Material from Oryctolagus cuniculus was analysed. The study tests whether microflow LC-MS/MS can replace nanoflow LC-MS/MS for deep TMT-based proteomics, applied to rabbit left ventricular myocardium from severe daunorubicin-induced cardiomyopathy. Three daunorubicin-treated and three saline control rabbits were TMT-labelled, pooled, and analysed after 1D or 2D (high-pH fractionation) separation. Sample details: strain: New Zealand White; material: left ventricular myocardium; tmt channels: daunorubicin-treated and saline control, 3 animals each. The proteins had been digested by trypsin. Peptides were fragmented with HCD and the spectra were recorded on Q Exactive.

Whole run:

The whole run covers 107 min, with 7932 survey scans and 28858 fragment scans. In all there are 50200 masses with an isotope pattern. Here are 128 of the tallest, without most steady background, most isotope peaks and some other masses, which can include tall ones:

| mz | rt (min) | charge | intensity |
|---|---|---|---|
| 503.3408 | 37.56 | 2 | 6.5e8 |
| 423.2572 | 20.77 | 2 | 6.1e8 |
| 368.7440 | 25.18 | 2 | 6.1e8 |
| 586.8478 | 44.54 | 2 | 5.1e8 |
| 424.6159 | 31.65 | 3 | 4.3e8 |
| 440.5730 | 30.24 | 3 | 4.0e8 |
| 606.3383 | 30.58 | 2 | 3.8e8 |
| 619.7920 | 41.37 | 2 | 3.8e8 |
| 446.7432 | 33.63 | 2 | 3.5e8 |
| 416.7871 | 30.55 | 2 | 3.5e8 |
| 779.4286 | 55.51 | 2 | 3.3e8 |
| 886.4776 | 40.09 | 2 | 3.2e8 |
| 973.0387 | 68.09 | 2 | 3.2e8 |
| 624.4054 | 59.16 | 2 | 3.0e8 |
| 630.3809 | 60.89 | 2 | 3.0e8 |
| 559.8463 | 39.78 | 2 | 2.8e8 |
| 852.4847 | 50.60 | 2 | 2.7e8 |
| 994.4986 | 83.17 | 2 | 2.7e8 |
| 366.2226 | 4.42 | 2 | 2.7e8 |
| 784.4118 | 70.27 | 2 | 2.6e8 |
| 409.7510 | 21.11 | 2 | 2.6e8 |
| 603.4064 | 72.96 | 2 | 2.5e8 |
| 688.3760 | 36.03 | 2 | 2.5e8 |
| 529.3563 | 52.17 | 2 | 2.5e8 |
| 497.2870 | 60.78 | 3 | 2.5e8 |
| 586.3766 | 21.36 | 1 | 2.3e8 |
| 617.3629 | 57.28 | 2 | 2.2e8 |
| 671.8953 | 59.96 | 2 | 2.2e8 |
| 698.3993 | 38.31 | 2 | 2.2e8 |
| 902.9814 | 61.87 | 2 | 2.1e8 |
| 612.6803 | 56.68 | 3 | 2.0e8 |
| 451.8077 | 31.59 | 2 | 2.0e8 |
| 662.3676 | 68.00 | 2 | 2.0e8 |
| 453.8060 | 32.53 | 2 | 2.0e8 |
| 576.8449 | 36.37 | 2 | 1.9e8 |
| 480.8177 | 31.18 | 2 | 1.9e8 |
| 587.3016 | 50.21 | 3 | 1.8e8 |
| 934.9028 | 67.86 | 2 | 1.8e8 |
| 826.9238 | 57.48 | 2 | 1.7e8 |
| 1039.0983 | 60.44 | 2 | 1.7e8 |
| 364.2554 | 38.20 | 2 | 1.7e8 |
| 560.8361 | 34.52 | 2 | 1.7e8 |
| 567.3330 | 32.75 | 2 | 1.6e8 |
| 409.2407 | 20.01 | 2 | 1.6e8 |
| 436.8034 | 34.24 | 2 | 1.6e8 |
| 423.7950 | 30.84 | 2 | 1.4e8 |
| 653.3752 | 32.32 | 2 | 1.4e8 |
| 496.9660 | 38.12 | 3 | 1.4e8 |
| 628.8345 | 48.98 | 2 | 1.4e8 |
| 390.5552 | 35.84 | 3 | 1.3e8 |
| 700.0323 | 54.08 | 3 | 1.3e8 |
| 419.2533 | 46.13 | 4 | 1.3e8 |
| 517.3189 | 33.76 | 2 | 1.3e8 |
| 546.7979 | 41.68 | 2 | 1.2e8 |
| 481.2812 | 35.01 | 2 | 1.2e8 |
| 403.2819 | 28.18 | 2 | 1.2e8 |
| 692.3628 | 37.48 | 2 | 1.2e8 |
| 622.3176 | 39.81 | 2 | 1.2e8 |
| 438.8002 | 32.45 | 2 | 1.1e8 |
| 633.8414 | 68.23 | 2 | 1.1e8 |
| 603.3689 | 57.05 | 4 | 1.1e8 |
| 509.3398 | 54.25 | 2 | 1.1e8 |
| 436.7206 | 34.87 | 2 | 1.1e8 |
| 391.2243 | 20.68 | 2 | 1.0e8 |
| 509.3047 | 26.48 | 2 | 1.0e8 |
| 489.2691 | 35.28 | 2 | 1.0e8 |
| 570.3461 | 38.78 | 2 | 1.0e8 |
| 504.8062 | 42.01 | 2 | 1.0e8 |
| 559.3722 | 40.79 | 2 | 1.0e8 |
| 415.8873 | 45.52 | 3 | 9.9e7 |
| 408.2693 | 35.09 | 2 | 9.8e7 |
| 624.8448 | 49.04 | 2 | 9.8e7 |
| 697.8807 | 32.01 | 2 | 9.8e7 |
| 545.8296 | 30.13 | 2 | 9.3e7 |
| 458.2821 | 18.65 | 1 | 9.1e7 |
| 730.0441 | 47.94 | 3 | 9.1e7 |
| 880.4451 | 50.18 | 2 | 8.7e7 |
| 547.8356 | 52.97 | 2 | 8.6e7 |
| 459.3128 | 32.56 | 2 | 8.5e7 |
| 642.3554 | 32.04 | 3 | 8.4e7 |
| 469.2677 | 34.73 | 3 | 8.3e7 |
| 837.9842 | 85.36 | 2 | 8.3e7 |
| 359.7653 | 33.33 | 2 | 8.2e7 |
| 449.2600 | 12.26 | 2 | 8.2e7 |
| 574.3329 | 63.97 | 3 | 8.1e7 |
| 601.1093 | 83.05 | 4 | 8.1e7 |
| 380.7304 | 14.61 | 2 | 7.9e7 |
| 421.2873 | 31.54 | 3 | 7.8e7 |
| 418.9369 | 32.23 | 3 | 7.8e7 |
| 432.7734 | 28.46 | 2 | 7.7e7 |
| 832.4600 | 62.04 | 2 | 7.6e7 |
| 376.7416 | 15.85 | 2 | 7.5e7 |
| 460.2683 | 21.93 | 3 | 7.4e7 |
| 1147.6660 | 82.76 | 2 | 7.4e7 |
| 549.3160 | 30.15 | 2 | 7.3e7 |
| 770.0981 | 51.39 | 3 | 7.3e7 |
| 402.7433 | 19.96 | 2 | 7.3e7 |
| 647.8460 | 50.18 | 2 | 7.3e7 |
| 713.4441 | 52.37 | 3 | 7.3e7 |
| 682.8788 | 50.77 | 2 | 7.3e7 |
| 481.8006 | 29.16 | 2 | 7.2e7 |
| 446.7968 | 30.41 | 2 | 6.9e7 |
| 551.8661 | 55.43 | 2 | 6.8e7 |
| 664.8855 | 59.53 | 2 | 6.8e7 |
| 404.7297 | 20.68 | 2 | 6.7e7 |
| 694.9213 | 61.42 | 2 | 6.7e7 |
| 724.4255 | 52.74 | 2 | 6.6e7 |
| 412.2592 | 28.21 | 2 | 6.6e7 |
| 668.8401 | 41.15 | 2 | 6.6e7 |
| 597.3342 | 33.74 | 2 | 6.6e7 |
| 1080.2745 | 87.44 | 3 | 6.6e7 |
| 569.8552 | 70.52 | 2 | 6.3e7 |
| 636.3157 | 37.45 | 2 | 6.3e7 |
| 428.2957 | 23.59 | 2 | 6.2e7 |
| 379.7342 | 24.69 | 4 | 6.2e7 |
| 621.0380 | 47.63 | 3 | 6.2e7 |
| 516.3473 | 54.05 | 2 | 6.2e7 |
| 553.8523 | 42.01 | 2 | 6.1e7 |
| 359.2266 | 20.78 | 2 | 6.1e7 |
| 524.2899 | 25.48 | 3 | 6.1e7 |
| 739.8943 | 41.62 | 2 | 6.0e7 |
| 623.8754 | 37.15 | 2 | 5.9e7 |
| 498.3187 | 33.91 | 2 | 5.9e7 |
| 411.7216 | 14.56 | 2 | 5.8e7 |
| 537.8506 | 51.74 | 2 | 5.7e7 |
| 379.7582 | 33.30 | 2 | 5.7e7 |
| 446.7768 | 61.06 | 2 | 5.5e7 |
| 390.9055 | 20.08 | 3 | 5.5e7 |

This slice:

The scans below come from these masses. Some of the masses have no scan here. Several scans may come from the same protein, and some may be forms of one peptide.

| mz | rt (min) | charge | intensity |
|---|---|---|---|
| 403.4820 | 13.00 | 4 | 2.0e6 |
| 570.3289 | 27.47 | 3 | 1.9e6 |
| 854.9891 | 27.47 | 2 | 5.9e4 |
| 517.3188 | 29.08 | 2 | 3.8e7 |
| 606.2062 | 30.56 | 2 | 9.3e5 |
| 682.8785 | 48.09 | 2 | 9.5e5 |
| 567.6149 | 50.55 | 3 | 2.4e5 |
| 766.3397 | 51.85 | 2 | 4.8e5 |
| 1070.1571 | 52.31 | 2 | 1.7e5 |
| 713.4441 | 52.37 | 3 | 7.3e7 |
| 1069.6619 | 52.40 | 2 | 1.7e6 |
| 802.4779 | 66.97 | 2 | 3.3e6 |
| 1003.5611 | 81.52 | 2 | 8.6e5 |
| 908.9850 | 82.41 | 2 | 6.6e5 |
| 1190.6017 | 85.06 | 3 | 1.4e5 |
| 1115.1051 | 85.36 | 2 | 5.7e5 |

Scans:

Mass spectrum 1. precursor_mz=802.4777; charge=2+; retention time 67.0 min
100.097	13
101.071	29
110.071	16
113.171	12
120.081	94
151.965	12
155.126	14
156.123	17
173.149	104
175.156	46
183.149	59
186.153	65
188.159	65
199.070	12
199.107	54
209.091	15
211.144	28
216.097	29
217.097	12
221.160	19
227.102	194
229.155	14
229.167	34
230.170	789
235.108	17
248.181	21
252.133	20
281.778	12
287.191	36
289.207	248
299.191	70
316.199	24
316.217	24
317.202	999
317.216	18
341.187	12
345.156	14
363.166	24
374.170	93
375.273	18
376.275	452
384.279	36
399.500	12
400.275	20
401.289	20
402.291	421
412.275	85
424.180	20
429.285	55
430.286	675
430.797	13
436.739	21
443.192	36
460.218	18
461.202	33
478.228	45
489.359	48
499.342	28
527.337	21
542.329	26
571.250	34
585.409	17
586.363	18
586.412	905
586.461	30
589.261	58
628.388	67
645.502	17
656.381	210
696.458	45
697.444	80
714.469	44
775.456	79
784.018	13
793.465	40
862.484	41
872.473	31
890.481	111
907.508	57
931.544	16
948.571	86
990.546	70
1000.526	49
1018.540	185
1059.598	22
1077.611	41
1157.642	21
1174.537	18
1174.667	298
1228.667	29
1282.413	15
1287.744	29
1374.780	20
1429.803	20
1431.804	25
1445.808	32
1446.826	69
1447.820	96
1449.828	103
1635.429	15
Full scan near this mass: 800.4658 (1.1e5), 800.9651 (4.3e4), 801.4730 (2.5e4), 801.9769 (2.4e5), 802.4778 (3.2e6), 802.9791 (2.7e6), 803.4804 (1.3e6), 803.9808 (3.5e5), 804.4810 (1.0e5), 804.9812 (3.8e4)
Likeliest peptide: (+229.16)-SLPEFSQPLK(+229.16)
ID confidence: 0.99
Peak annotations:
376.28 → y1
489.36 → y2
586.41 → y3
714.47 → y4
948.57 → y6
1077.61 → y7
1174.67 → y8
1287.74 → y9
317.20 → b1
430.29 → b2
527.34 → b3
656.38 → b4
890.48 → b6
1018.54 → b7
1228.67 → b9
696.46 → y4-H2O
697.44 → y4-NH3
931.54 → y6-NH3
1059.60 → y7-H2O
1157.64 → y8-NH3
412.28 → b2-H2O
872.47 → b6-H2O
1000.53 → b7-H2O
289.21 → a1
402.29 → a2
499.34 → a3
628.39 → a4
862.48 → a6
990.55 → a7
793.47 → precursor-H2O(2+)
183.15 → internal LP-CO
199.11 → internal PE-CO
209.09 → internal PE-H2O
211.14 → internal LP
216.10 → internal SQ
217.10 → internal FS-H2O
227.10 → internal PE
235.11 → internal FS
345.16 → internal FSQ-H2O
363.17 → internal FSQ
374.17 → internal PEF
460.22 → internal FSQP
461.20 → internal PEFS
589.26 → internal PEFSQ
101.07 → imm Q
120.08 → imm F
230.17 → tag ion

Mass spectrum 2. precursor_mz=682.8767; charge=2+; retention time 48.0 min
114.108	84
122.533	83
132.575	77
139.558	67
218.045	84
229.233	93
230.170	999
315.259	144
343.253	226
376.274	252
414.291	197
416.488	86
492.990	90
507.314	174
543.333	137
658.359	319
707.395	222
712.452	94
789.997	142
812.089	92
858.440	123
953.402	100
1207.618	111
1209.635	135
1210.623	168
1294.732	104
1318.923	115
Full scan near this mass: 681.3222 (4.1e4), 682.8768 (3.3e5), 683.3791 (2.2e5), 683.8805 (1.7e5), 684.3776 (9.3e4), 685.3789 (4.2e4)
Likeliest peptide: (+229.16)-LAEDAEMK(+229.16)
ID confidence: 0.99
Peak annotations:
376.27 → y1
507.31 → y2
707.40 → y4
343.25 → b1
414.29 → b2
543.33 → b3
658.36 → b4
858.44 → b6
315.26 → a1
230.17 → tag ion

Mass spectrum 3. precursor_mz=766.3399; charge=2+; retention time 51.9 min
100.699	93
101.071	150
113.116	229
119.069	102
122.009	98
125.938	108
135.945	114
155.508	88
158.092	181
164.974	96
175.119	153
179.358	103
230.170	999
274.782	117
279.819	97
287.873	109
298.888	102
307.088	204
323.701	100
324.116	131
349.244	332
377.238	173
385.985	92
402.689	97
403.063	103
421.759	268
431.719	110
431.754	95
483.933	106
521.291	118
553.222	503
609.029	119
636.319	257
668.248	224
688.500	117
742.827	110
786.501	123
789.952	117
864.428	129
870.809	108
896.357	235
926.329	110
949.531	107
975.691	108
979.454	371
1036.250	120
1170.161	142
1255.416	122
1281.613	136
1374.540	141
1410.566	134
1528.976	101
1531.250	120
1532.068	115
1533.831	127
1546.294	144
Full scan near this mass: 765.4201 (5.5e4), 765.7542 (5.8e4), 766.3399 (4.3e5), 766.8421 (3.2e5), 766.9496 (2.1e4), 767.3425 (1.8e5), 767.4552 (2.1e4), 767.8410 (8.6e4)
Likeliest peptide: (+229.16)-FSGDLDDQTC(+45.99)R
ID confidence: 0.99
Peak annotations:
175.12 → y1
324.12 → y2
553.22 → y4
668.25 → y5
896.36 → y7
377.24 → b1
521.29 → b3
636.32 → b4
864.43 → b6
979.45 → b7
158.09 → y1-NH3
307.09 → y2-NH3
349.24 → a1
101.07 → imm Q
230.17 → tag ion

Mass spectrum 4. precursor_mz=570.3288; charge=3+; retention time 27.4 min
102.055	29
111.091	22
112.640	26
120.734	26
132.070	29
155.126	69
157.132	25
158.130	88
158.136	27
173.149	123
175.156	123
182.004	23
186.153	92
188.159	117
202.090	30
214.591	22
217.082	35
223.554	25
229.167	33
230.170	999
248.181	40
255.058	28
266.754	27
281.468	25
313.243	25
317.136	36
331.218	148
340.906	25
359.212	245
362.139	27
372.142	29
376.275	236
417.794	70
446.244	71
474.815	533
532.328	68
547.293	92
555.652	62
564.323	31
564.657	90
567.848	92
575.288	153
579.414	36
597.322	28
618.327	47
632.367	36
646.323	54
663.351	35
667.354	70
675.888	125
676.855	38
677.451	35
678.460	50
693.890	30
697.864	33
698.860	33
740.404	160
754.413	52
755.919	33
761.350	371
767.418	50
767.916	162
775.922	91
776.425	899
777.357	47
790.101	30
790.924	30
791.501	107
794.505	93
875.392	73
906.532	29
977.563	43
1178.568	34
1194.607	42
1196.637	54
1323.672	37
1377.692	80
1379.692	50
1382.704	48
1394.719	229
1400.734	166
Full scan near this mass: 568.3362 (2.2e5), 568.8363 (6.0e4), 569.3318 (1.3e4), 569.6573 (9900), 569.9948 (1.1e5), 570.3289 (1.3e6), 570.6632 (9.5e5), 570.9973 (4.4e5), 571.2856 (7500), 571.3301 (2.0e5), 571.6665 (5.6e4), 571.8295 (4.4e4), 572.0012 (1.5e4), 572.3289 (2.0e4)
Likeliest peptide: (+229.16)-ESEADNTK(+229.16)K(+229.16)
ID confidence: 0.99
Peak annotations:
376.28 → y1
417.79 → y3(2+)
474.82 → y4(2+)
532.33 → y5(2+)
567.85 → y6(2+)
632.37 → y7(2+)
675.89 → y8(2+)
359.21 → b1
446.24 → b2
575.29 → b3
646.32 → b4
761.35 → b5
875.39 → b6
667.35 → b8(2+)
331.22 → a1
547.29 → a3
618.33 → a4
564.32 → precursor-H2O(3+)
564.66 → precursor-NH3(3+)
102.06 → imm E
230.17 → tag ion

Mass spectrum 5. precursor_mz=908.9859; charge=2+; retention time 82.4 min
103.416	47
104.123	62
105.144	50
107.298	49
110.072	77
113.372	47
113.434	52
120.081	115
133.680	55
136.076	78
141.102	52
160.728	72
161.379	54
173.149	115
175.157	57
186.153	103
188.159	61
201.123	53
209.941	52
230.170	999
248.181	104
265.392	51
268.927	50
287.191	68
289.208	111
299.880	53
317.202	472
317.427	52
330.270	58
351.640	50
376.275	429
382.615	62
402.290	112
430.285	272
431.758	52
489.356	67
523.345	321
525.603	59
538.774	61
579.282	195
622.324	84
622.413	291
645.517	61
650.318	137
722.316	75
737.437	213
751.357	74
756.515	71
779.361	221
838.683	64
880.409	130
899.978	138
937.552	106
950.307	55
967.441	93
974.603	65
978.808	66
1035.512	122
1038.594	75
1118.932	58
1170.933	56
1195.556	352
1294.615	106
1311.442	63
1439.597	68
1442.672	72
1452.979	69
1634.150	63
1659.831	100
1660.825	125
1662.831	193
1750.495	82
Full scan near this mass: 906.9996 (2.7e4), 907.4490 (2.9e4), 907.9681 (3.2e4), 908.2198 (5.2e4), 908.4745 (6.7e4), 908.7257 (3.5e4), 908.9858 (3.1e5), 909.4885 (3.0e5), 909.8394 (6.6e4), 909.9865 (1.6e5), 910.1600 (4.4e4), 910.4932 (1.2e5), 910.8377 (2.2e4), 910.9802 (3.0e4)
Likeliest peptide: (+229.16)-SLC(+45.99)AETSLDVFK(+229.16)
ID confidence: 0.99
Peak annotations:
376.28 → y1
523.35 → y2
622.41 → y3
737.44 → y4
937.55 → y6
1038.59 → y7
317.20 → b1
430.29 → b2
579.28 → b3
650.32 → b4
779.36 → b5
880.41 → b6
967.44 → b7
1195.56 → b9
1294.62 → b10
289.21 → a1
402.29 → a2
622.32 → a4
899.98 → precursor-H2O(2+)
201.12 → internal SL
120.08 → imm F
230.17 → tag ion

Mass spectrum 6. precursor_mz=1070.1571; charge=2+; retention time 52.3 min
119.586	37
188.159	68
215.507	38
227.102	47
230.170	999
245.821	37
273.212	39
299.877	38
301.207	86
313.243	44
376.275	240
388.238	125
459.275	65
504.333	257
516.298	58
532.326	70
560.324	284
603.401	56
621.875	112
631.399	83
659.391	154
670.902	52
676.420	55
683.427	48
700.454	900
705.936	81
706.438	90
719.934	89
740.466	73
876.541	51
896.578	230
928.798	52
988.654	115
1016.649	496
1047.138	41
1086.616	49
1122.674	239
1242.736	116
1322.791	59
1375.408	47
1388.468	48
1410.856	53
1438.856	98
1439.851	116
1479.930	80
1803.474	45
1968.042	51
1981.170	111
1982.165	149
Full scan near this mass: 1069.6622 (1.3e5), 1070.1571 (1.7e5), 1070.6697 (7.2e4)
Likeliest peptide: (+229.16)-ASATVK(+229.16)PEPVPVQK(+229.16) selected as M+1
ID confidence: 0.90
Peak annotations:
376.28 → y1
504.33 → y2
603.40 → y3
700.45 → y4
896.58 → y6
1122.67 → y8
1479.93 → y9
740.47 → y9(2+)
301.21 → b1
388.24 → b2
459.28 → b3
560.32 → b4
659.39 → b5
1016.65 → b6
1242.74 → b8
621.88 → b8(2+)
1438.86 → b10
719.93 → b10(2+)
683.43 → y4-NH3
273.21 → a1
532.33 → a4
631.40 → a5
988.65 → a6
227.10 → internal PE
230.17 → tag ion
1439.85 → b10 13C

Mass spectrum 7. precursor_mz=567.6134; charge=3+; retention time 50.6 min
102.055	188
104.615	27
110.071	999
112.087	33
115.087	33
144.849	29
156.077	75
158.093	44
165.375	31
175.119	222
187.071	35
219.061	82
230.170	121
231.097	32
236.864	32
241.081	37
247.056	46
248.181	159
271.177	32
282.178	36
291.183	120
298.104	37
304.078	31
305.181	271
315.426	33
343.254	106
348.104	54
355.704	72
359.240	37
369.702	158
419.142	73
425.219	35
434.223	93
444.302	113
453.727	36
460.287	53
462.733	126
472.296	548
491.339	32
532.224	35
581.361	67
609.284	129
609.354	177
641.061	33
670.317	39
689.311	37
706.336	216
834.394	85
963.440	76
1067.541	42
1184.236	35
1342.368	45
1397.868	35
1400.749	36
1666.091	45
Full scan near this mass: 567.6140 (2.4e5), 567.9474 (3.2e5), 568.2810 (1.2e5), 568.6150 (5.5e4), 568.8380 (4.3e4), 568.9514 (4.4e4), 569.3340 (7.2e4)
Likeliest peptide: (+229.16)-LEHEEGAPC(+45.99)TAIR
ID confidence: 0.99
Peak annotations:
175.12 → y1
359.24 → y3
460.29 → y4
609.28 → y5
706.34 → y6
834.39 → y8
963.44 → y9
343.25 → b1
472.30 → b2
609.35 → b3
305.18 → b3(2+)
369.70 → b4(2+)
434.22 → b5(2+)
462.73 → b6(2+)
158.09 → y1-NH3
271.18 → y2-NH3
689.31 → y6-NH3
425.22 → b5-H2O(2+)
453.73 → b6-H2O(2+)
444.30 → a2
581.36 → a3
187.07 → internal EG
219.06 → internal PC(+45.99)-CO
247.06 → internal PC(+45.99)
348.10 → internal PC(+45.99)T
419.14 → internal APC(+45.99)T
532.22 → internal PC(+45.99)TAI
102.06 → imm E
110.07 → imm H
112.09 → imm R-NH3
230.17 → tag ion

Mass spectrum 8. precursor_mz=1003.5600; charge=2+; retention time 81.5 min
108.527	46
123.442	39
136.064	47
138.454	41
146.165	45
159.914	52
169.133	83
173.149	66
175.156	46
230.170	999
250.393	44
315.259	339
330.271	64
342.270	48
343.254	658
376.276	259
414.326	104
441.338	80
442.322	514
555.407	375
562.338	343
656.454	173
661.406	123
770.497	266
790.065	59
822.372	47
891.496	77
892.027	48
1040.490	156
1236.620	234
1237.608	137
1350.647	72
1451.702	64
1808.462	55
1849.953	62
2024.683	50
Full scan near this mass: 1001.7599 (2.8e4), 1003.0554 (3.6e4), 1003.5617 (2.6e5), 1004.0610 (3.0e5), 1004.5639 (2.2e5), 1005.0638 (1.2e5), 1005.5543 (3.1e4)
Likeliest peptide: (+229.16)-IVLTNPVC(+45.99)TEVGEK(+229.16)
ID confidence: 0.99
Peak annotations:
376.28 → y1
562.34 → y3
661.41 → y4
891.50 → y6
1040.49 → y7
1236.62 → y9
1350.65 → y10
1451.70 → y11
343.25 → b1
442.32 → b2
555.41 → b3
656.45 → b4
770.50 → b5
315.26 → a1
414.33 → a2
230.17 → tag ion

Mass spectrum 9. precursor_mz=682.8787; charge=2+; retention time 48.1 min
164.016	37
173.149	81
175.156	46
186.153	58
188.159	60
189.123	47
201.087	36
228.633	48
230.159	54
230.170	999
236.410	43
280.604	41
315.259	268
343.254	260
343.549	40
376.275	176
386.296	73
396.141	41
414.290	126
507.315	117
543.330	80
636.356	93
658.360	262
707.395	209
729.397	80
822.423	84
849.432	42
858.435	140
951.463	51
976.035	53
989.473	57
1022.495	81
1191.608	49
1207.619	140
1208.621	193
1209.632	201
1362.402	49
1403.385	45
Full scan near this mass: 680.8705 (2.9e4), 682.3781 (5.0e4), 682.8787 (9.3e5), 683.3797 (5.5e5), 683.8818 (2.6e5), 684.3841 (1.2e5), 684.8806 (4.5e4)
Same precursor as scan 2 and at about the same time. The peaks in common include scan 2's b1, b2, b3, b4, b6, y1, y2 and y4.
Likeliest peptide: (+229.16)-LAEDAEMK(+229.16)
ID confidence: 0.99
Peak annotations:
376.28 → y1
507.32 → y2
636.36 → y3
707.40 → y4
822.42 → y5
951.46 → y6
1022.50 → y7
343.25 → b1
414.29 → b2
543.33 → b3
658.36 → b4
729.40 → b5
858.44 → b6
989.47 → b7
315.26 → a1
386.30 → a2
201.09 → internal AE
230.17 → tag ion

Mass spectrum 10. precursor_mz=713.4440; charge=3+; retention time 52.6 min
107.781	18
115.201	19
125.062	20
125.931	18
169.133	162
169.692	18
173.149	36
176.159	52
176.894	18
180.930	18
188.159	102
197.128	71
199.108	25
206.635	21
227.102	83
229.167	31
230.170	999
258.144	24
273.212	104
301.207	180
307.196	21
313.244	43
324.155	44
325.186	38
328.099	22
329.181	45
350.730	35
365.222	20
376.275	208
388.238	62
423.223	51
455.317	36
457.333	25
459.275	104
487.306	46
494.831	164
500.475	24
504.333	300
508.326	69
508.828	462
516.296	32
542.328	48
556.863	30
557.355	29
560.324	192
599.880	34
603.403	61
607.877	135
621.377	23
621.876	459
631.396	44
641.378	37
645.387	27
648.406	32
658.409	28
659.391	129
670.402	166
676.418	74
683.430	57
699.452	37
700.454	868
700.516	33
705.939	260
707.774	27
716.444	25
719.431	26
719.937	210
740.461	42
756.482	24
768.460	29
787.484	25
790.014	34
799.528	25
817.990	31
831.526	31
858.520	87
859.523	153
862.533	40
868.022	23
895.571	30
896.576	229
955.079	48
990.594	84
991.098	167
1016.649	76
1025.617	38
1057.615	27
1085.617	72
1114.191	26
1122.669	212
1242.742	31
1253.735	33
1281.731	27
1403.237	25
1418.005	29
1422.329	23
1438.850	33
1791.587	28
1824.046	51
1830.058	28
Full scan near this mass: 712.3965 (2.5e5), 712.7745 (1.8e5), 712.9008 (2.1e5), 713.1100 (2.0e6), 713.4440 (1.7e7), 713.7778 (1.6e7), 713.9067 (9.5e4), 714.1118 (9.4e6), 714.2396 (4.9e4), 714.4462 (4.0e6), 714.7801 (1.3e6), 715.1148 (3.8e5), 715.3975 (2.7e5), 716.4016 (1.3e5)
Likeliest peptide: (+229.16)-ASATVK(+229.16)PEPVPVQK(+229.16)
ID confidence: 0.99
Peak annotations:
376.28 → y1
504.33 → y2
603.40 → y3
700.45 → y4
350.73 → y4(2+)
799.53 → y5
896.58 → y6
1025.62 → y7
1122.67 → y8
740.46 → y9(2+)
301.21 → b1
388.24 → b2
459.28 → b3
560.32 → b4
659.39 → b5
1016.65 → b6
508.83 → b6(2+)
557.36 → b7(2+)
1242.74 → b8
621.88 → b8(2+)
670.40 → b9(2+)
719.94 → b10(2+)
768.46 → b11(2+)
817.99 → b12(2+)
487.31 → y2-NH3
683.43 → y4-NH3
831.53 → y11-H2O(2+)
641.38 → b5-H2O
273.21 → a1
631.40 → a5
169.13 → internal PV-CO
197.13 → internal PV
199.11 → internal PE-CO
227.10 → internal PE
324.16 → internal PEP
325.19 → internal PVQ
423.22 → internal PEPV
455.32 → internal K(+229.16)P
457.33 → internal VK(+229.16)
230.17 → tag ion

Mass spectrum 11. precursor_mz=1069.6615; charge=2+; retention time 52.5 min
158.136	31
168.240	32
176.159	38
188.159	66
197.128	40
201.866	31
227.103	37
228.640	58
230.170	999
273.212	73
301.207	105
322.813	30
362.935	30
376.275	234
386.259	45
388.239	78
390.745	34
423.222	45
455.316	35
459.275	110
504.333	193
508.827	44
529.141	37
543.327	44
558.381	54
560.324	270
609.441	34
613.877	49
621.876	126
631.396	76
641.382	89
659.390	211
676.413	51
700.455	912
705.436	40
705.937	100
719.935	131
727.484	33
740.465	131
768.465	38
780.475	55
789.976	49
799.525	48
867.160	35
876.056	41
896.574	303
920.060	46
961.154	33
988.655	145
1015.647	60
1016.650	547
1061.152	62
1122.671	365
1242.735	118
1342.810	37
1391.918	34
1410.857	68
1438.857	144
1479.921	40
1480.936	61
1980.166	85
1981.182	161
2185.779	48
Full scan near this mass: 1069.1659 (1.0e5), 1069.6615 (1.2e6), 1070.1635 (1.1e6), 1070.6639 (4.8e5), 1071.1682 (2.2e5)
Same neutral mass as scan 10, in a different charge state and at about the same time. Recurring here: that scan's b11(2+), y1, y2, y4, y5, y6, y8 and y9(2+).
Likeliest peptide: (+229.16)-ASATVK(+229.16)PEPVPVQK(+229.16)
ID confidence: 0.99
Peak annotations:
376.28 → y1
504.33 → y2
700.46 → y4
799.53 → y5
896.57 → y6
1122.67 → y8
1479.92 → y9
740.47 → y9(2+)
301.21 → b1
388.24 → b2
459.28 → b3
560.32 → b4
659.39 → b5
1016.65 → b6
1242.74 → b8
621.88 → b8(2+)
1438.86 → b10
719.94 → b10(2+)
768.47 → b11(2+)
641.38 → b5-H2O
273.21 → a1
631.40 → a5
988.66 → a6
1061.15 → precursor-NH3(2+)
197.13 → internal PV
227.10 → internal PE
423.22 → internal PEPV
455.32 → internal K(+229.16)P
558.38 → internal TVK(+229.16)
230.17 → tag ion
1480.94 → y9 13C

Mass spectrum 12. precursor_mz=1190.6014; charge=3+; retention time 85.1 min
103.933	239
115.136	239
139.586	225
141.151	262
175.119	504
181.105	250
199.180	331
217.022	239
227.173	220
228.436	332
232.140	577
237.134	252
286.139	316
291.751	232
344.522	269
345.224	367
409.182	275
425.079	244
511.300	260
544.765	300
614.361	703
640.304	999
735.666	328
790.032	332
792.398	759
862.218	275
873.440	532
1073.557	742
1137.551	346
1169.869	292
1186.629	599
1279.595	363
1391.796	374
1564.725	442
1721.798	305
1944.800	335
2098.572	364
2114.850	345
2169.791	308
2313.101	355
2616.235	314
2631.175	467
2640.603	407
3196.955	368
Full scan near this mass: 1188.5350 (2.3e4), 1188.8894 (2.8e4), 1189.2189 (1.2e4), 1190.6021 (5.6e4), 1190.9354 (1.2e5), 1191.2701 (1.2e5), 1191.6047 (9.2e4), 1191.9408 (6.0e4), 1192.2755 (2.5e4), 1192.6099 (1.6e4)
Likeliest peptide: HVGDLGNVTAGSNGVADVLIEDSVISLSGDM(+15.99)SVIGR
ID confidence: 0.90
Peak annotations:
175.12 → y1
232.14 → y2
345.22 → y3
1137.55 → y11
237.13 → b2
409.18 → b4
792.40 → b8
1279.60 → b14
640.30 → b14(2+)
1564.73 → b17
614.36 → y6-CH4SO
873.44 → y9-CH4SO
1073.56 → y11-CH4SO
286.14 → internal GDL

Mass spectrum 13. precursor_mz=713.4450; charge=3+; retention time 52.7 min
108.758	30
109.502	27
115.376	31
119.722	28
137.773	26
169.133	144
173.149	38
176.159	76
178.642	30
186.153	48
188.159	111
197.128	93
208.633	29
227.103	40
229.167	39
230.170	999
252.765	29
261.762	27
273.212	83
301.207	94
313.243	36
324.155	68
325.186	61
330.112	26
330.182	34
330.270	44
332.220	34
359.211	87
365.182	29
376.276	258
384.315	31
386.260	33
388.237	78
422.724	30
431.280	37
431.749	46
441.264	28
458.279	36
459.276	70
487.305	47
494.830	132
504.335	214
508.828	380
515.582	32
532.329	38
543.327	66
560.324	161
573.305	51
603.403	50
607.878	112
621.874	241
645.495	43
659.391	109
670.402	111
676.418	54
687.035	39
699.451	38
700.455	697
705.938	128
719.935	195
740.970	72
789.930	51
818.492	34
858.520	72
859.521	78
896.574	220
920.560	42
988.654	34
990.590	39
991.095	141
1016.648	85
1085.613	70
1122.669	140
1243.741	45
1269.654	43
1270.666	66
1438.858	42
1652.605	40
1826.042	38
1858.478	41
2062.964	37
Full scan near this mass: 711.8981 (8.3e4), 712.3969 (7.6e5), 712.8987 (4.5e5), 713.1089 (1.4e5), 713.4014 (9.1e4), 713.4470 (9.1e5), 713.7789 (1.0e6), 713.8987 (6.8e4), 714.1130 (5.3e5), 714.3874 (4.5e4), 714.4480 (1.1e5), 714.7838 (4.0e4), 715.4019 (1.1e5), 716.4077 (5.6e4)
Same precursor as scan 10 and at about the same time. The peaks in common include that scan's b9(2+), b10(2+), y1, y2, y3, y4, y6 and y8.
Likeliest peptide: (+229.16)-ASATVK(+229.16)PEPVPVQK(+229.16)
ID confidence: 0.99
Peak annotations:
376.28 → y1
504.34 → y2
603.40 → y3
700.46 → y4
896.57 → y6
1122.67 → y8
301.21 → b1
388.24 → b2
459.28 → b3
560.32 → b4
659.39 → b5
1016.65 → b6
508.83 → b6(2+)
621.87 → b8(2+)
670.40 → b9(2+)
1438.86 → b10
719.94 → b10(2+)
487.31 → y2-NH3
441.26 → b3-H2O
273.21 → a1
431.28 → a3
532.33 → a4
988.65 → a6
169.13 → internal PV-CO
197.13 → internal PV
227.10 → internal PE
324.16 → internal PEP
325.19 → internal PVQ
230.17 → tag ion

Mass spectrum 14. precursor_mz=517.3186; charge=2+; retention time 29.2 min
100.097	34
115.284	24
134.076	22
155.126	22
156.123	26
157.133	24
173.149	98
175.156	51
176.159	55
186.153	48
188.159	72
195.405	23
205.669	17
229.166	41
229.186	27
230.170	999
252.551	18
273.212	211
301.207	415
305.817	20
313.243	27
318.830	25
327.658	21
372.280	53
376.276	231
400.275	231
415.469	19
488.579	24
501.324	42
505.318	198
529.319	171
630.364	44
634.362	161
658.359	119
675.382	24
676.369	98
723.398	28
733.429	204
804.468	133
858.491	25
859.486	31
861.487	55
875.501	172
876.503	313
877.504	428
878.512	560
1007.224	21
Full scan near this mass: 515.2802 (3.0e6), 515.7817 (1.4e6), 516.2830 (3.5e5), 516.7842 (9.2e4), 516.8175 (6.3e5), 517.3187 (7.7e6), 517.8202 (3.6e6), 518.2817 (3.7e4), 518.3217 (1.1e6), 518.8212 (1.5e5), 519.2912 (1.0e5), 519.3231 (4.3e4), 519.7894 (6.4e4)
Likeliest peptide: no confident match

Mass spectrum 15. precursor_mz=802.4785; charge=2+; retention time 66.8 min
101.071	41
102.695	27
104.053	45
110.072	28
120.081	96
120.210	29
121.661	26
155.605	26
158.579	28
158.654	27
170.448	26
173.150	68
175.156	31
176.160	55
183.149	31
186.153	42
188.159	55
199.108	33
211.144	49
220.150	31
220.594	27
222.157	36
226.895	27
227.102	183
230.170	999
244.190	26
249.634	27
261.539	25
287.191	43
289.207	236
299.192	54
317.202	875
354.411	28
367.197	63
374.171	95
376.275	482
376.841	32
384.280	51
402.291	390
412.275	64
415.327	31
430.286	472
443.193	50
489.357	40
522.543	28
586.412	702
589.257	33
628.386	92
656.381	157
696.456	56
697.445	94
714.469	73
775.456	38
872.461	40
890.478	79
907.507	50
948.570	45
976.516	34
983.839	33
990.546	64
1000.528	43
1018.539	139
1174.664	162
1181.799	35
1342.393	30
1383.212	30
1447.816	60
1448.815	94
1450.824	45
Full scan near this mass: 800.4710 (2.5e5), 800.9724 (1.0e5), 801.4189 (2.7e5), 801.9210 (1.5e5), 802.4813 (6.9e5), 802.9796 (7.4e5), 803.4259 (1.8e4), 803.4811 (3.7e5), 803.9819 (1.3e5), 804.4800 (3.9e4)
The same precursor as scan 1 and at about the same time. Shared peaks include scan 1's b6, b7, y1, y2, y3, y4, y6 and y8.
Likeliest peptide: (+229.16)-SLPEFSQPLK(+229.16)
ID confidence: 0.99
Peak annotations:
376.28 → y1
489.36 → y2
586.41 → y3
714.47 → y4
948.57 → y6
1174.66 → y8
317.20 → b1
430.29 → b2
656.38 → b4
890.48 → b6
1018.54 → b7
696.46 → y4-H2O
697.45 → y4-NH3
412.28 → b2-H2O
1000.53 → b7-H2O
289.21 → a1
402.29 → a2
628.39 → a4
990.55 → a7
183.15 → internal LP-CO
199.11 → internal PE-CO
211.14 → internal LP
227.10 → internal PE
374.17 → internal PEF
589.26 → internal PEFSQ
101.07 → imm Q
120.08 → imm F
230.17 → tag ion

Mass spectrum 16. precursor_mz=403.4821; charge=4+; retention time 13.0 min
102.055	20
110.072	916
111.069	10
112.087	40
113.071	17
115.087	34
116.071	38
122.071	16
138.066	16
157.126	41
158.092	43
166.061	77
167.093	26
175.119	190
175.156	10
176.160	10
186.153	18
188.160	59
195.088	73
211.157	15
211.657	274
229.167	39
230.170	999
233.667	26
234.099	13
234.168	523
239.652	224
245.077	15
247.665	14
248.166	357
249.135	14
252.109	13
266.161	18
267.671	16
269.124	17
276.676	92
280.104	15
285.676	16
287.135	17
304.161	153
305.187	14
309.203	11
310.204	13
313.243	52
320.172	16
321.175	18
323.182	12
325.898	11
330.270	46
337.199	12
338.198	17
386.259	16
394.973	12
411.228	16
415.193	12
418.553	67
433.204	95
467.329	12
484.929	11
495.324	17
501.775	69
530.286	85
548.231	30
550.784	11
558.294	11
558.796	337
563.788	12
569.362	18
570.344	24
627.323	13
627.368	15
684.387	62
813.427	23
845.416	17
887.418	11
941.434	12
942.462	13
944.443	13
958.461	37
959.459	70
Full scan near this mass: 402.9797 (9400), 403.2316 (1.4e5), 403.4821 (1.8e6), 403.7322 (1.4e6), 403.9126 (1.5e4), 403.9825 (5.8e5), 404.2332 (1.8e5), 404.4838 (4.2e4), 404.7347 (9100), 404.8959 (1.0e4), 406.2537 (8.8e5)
Likeliest peptide: (+229.16)-KHGGPK(+229.16)DEER
ID confidence: 0.50
Competing matches: K(+229.16)HGGPK(+229.16)DEER, 0.45
The peaks do not settle the modification site.
Peak annotations (best match):
175.12 → y1
304.16 → y2
433.20 → y3
548.23 → y4
501.78 → y6(2+)
530.29 → y7(2+)
558.80 → y8(2+)
627.32 → y9(2+)
418.55 → y9(3+)
495.32 → b2
248.17 → b2(2+)
276.68 → b3(2+)
305.19 → b4(2+)
158.09 → y1-NH3
287.14 → y2-NH3
415.19 → y3-H2O
239.65 → b2-NH3(2+)
267.67 → b3-H2O(2+)
330.27 → a1
467.33 → a2
167.09 → internal HG-CO
195.09 → internal HG
245.08 → internal DE
252.11 → internal HGG
569.36 → internal GGPK(+229.16)
570.34 → internal PK(+229.16)D
627.37 → internal GPK(+229.16)D
102.06 → imm E
110.07 → imm H
112.09 → imm R-NH3
230.17 → tag ion

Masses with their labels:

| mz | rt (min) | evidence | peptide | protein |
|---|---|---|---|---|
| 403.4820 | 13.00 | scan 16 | (+229.16)-KHGGPK(+229.16)DEER (site uncertain) | SOD1 |
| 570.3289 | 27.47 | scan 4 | (+229.16)-ESEADNTK(+229.16)K(+229.16) | PDLIM5 |
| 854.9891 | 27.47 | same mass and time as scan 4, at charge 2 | (+229.16)-ESEADNTK(+229.16)K(+229.16) | PDLIM5 |
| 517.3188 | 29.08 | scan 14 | no label | - |
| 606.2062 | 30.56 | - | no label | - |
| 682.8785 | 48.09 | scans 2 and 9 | (+229.16)-LAEDAEMK(+229.16) | SSB |
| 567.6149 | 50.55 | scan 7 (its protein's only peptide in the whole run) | (+229.16)-LEHEEGAPC(+45.99)TAIR | CDK16 (rests on one peptide) |
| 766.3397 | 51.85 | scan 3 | (+229.16)-FSGDLDDQTC(+45.99)R | SSB |
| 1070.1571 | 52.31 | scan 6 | (+229.16)-ASATVK(+229.16)PEPVPVQK(+229.16) selected as M+1 | PDLIM5 |
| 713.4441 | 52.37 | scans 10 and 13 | (+229.16)-ASATVK(+229.16)PEPVPVQK(+229.16) | PDLIM5 |
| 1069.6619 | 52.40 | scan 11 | (+229.16)-ASATVK(+229.16)PEPVPVQK(+229.16) | PDLIM5 |
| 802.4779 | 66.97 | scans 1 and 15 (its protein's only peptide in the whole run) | (+229.16)-SLPEFSQPLK(+229.16) | TMX1 (rests on one peptide) |
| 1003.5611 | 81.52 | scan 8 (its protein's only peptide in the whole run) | (+229.16)-IVLTNPVC(+45.99)TEVGEK(+229.16) | EIF2S3B (rests on one peptide) |
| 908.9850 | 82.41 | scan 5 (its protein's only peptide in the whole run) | (+229.16)-SLC(+45.99)AETSLDVFK(+229.16) | DHRS7 (rests on one peptide) |
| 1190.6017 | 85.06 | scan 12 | HVGDLGNVTAGSNGVADVLIEDSVISLSGDM(+15.99)SVIGR | SOD1 |
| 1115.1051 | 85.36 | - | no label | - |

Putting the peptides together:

- Scans 2, 3 and 9: 2 peptides of Lupus La protein homolog (SSB, G1SZ76). These scans cover residues 217-224 and 236-246 of its 405 residues.
- Scans 4, 6, 10, 11 and 13: 2 peptides of PDZ and LIM domain 5 (PDLIM5, A0A5F9CH65). These scans cover residues 142-155 and 257-265 of its 687 residues.
- Scans 12 and 16: 2 peptides of Superoxide dismutase [Cu-Zn] (SOD1, P09212). These scans cover residues 70-115 of its 153 residues.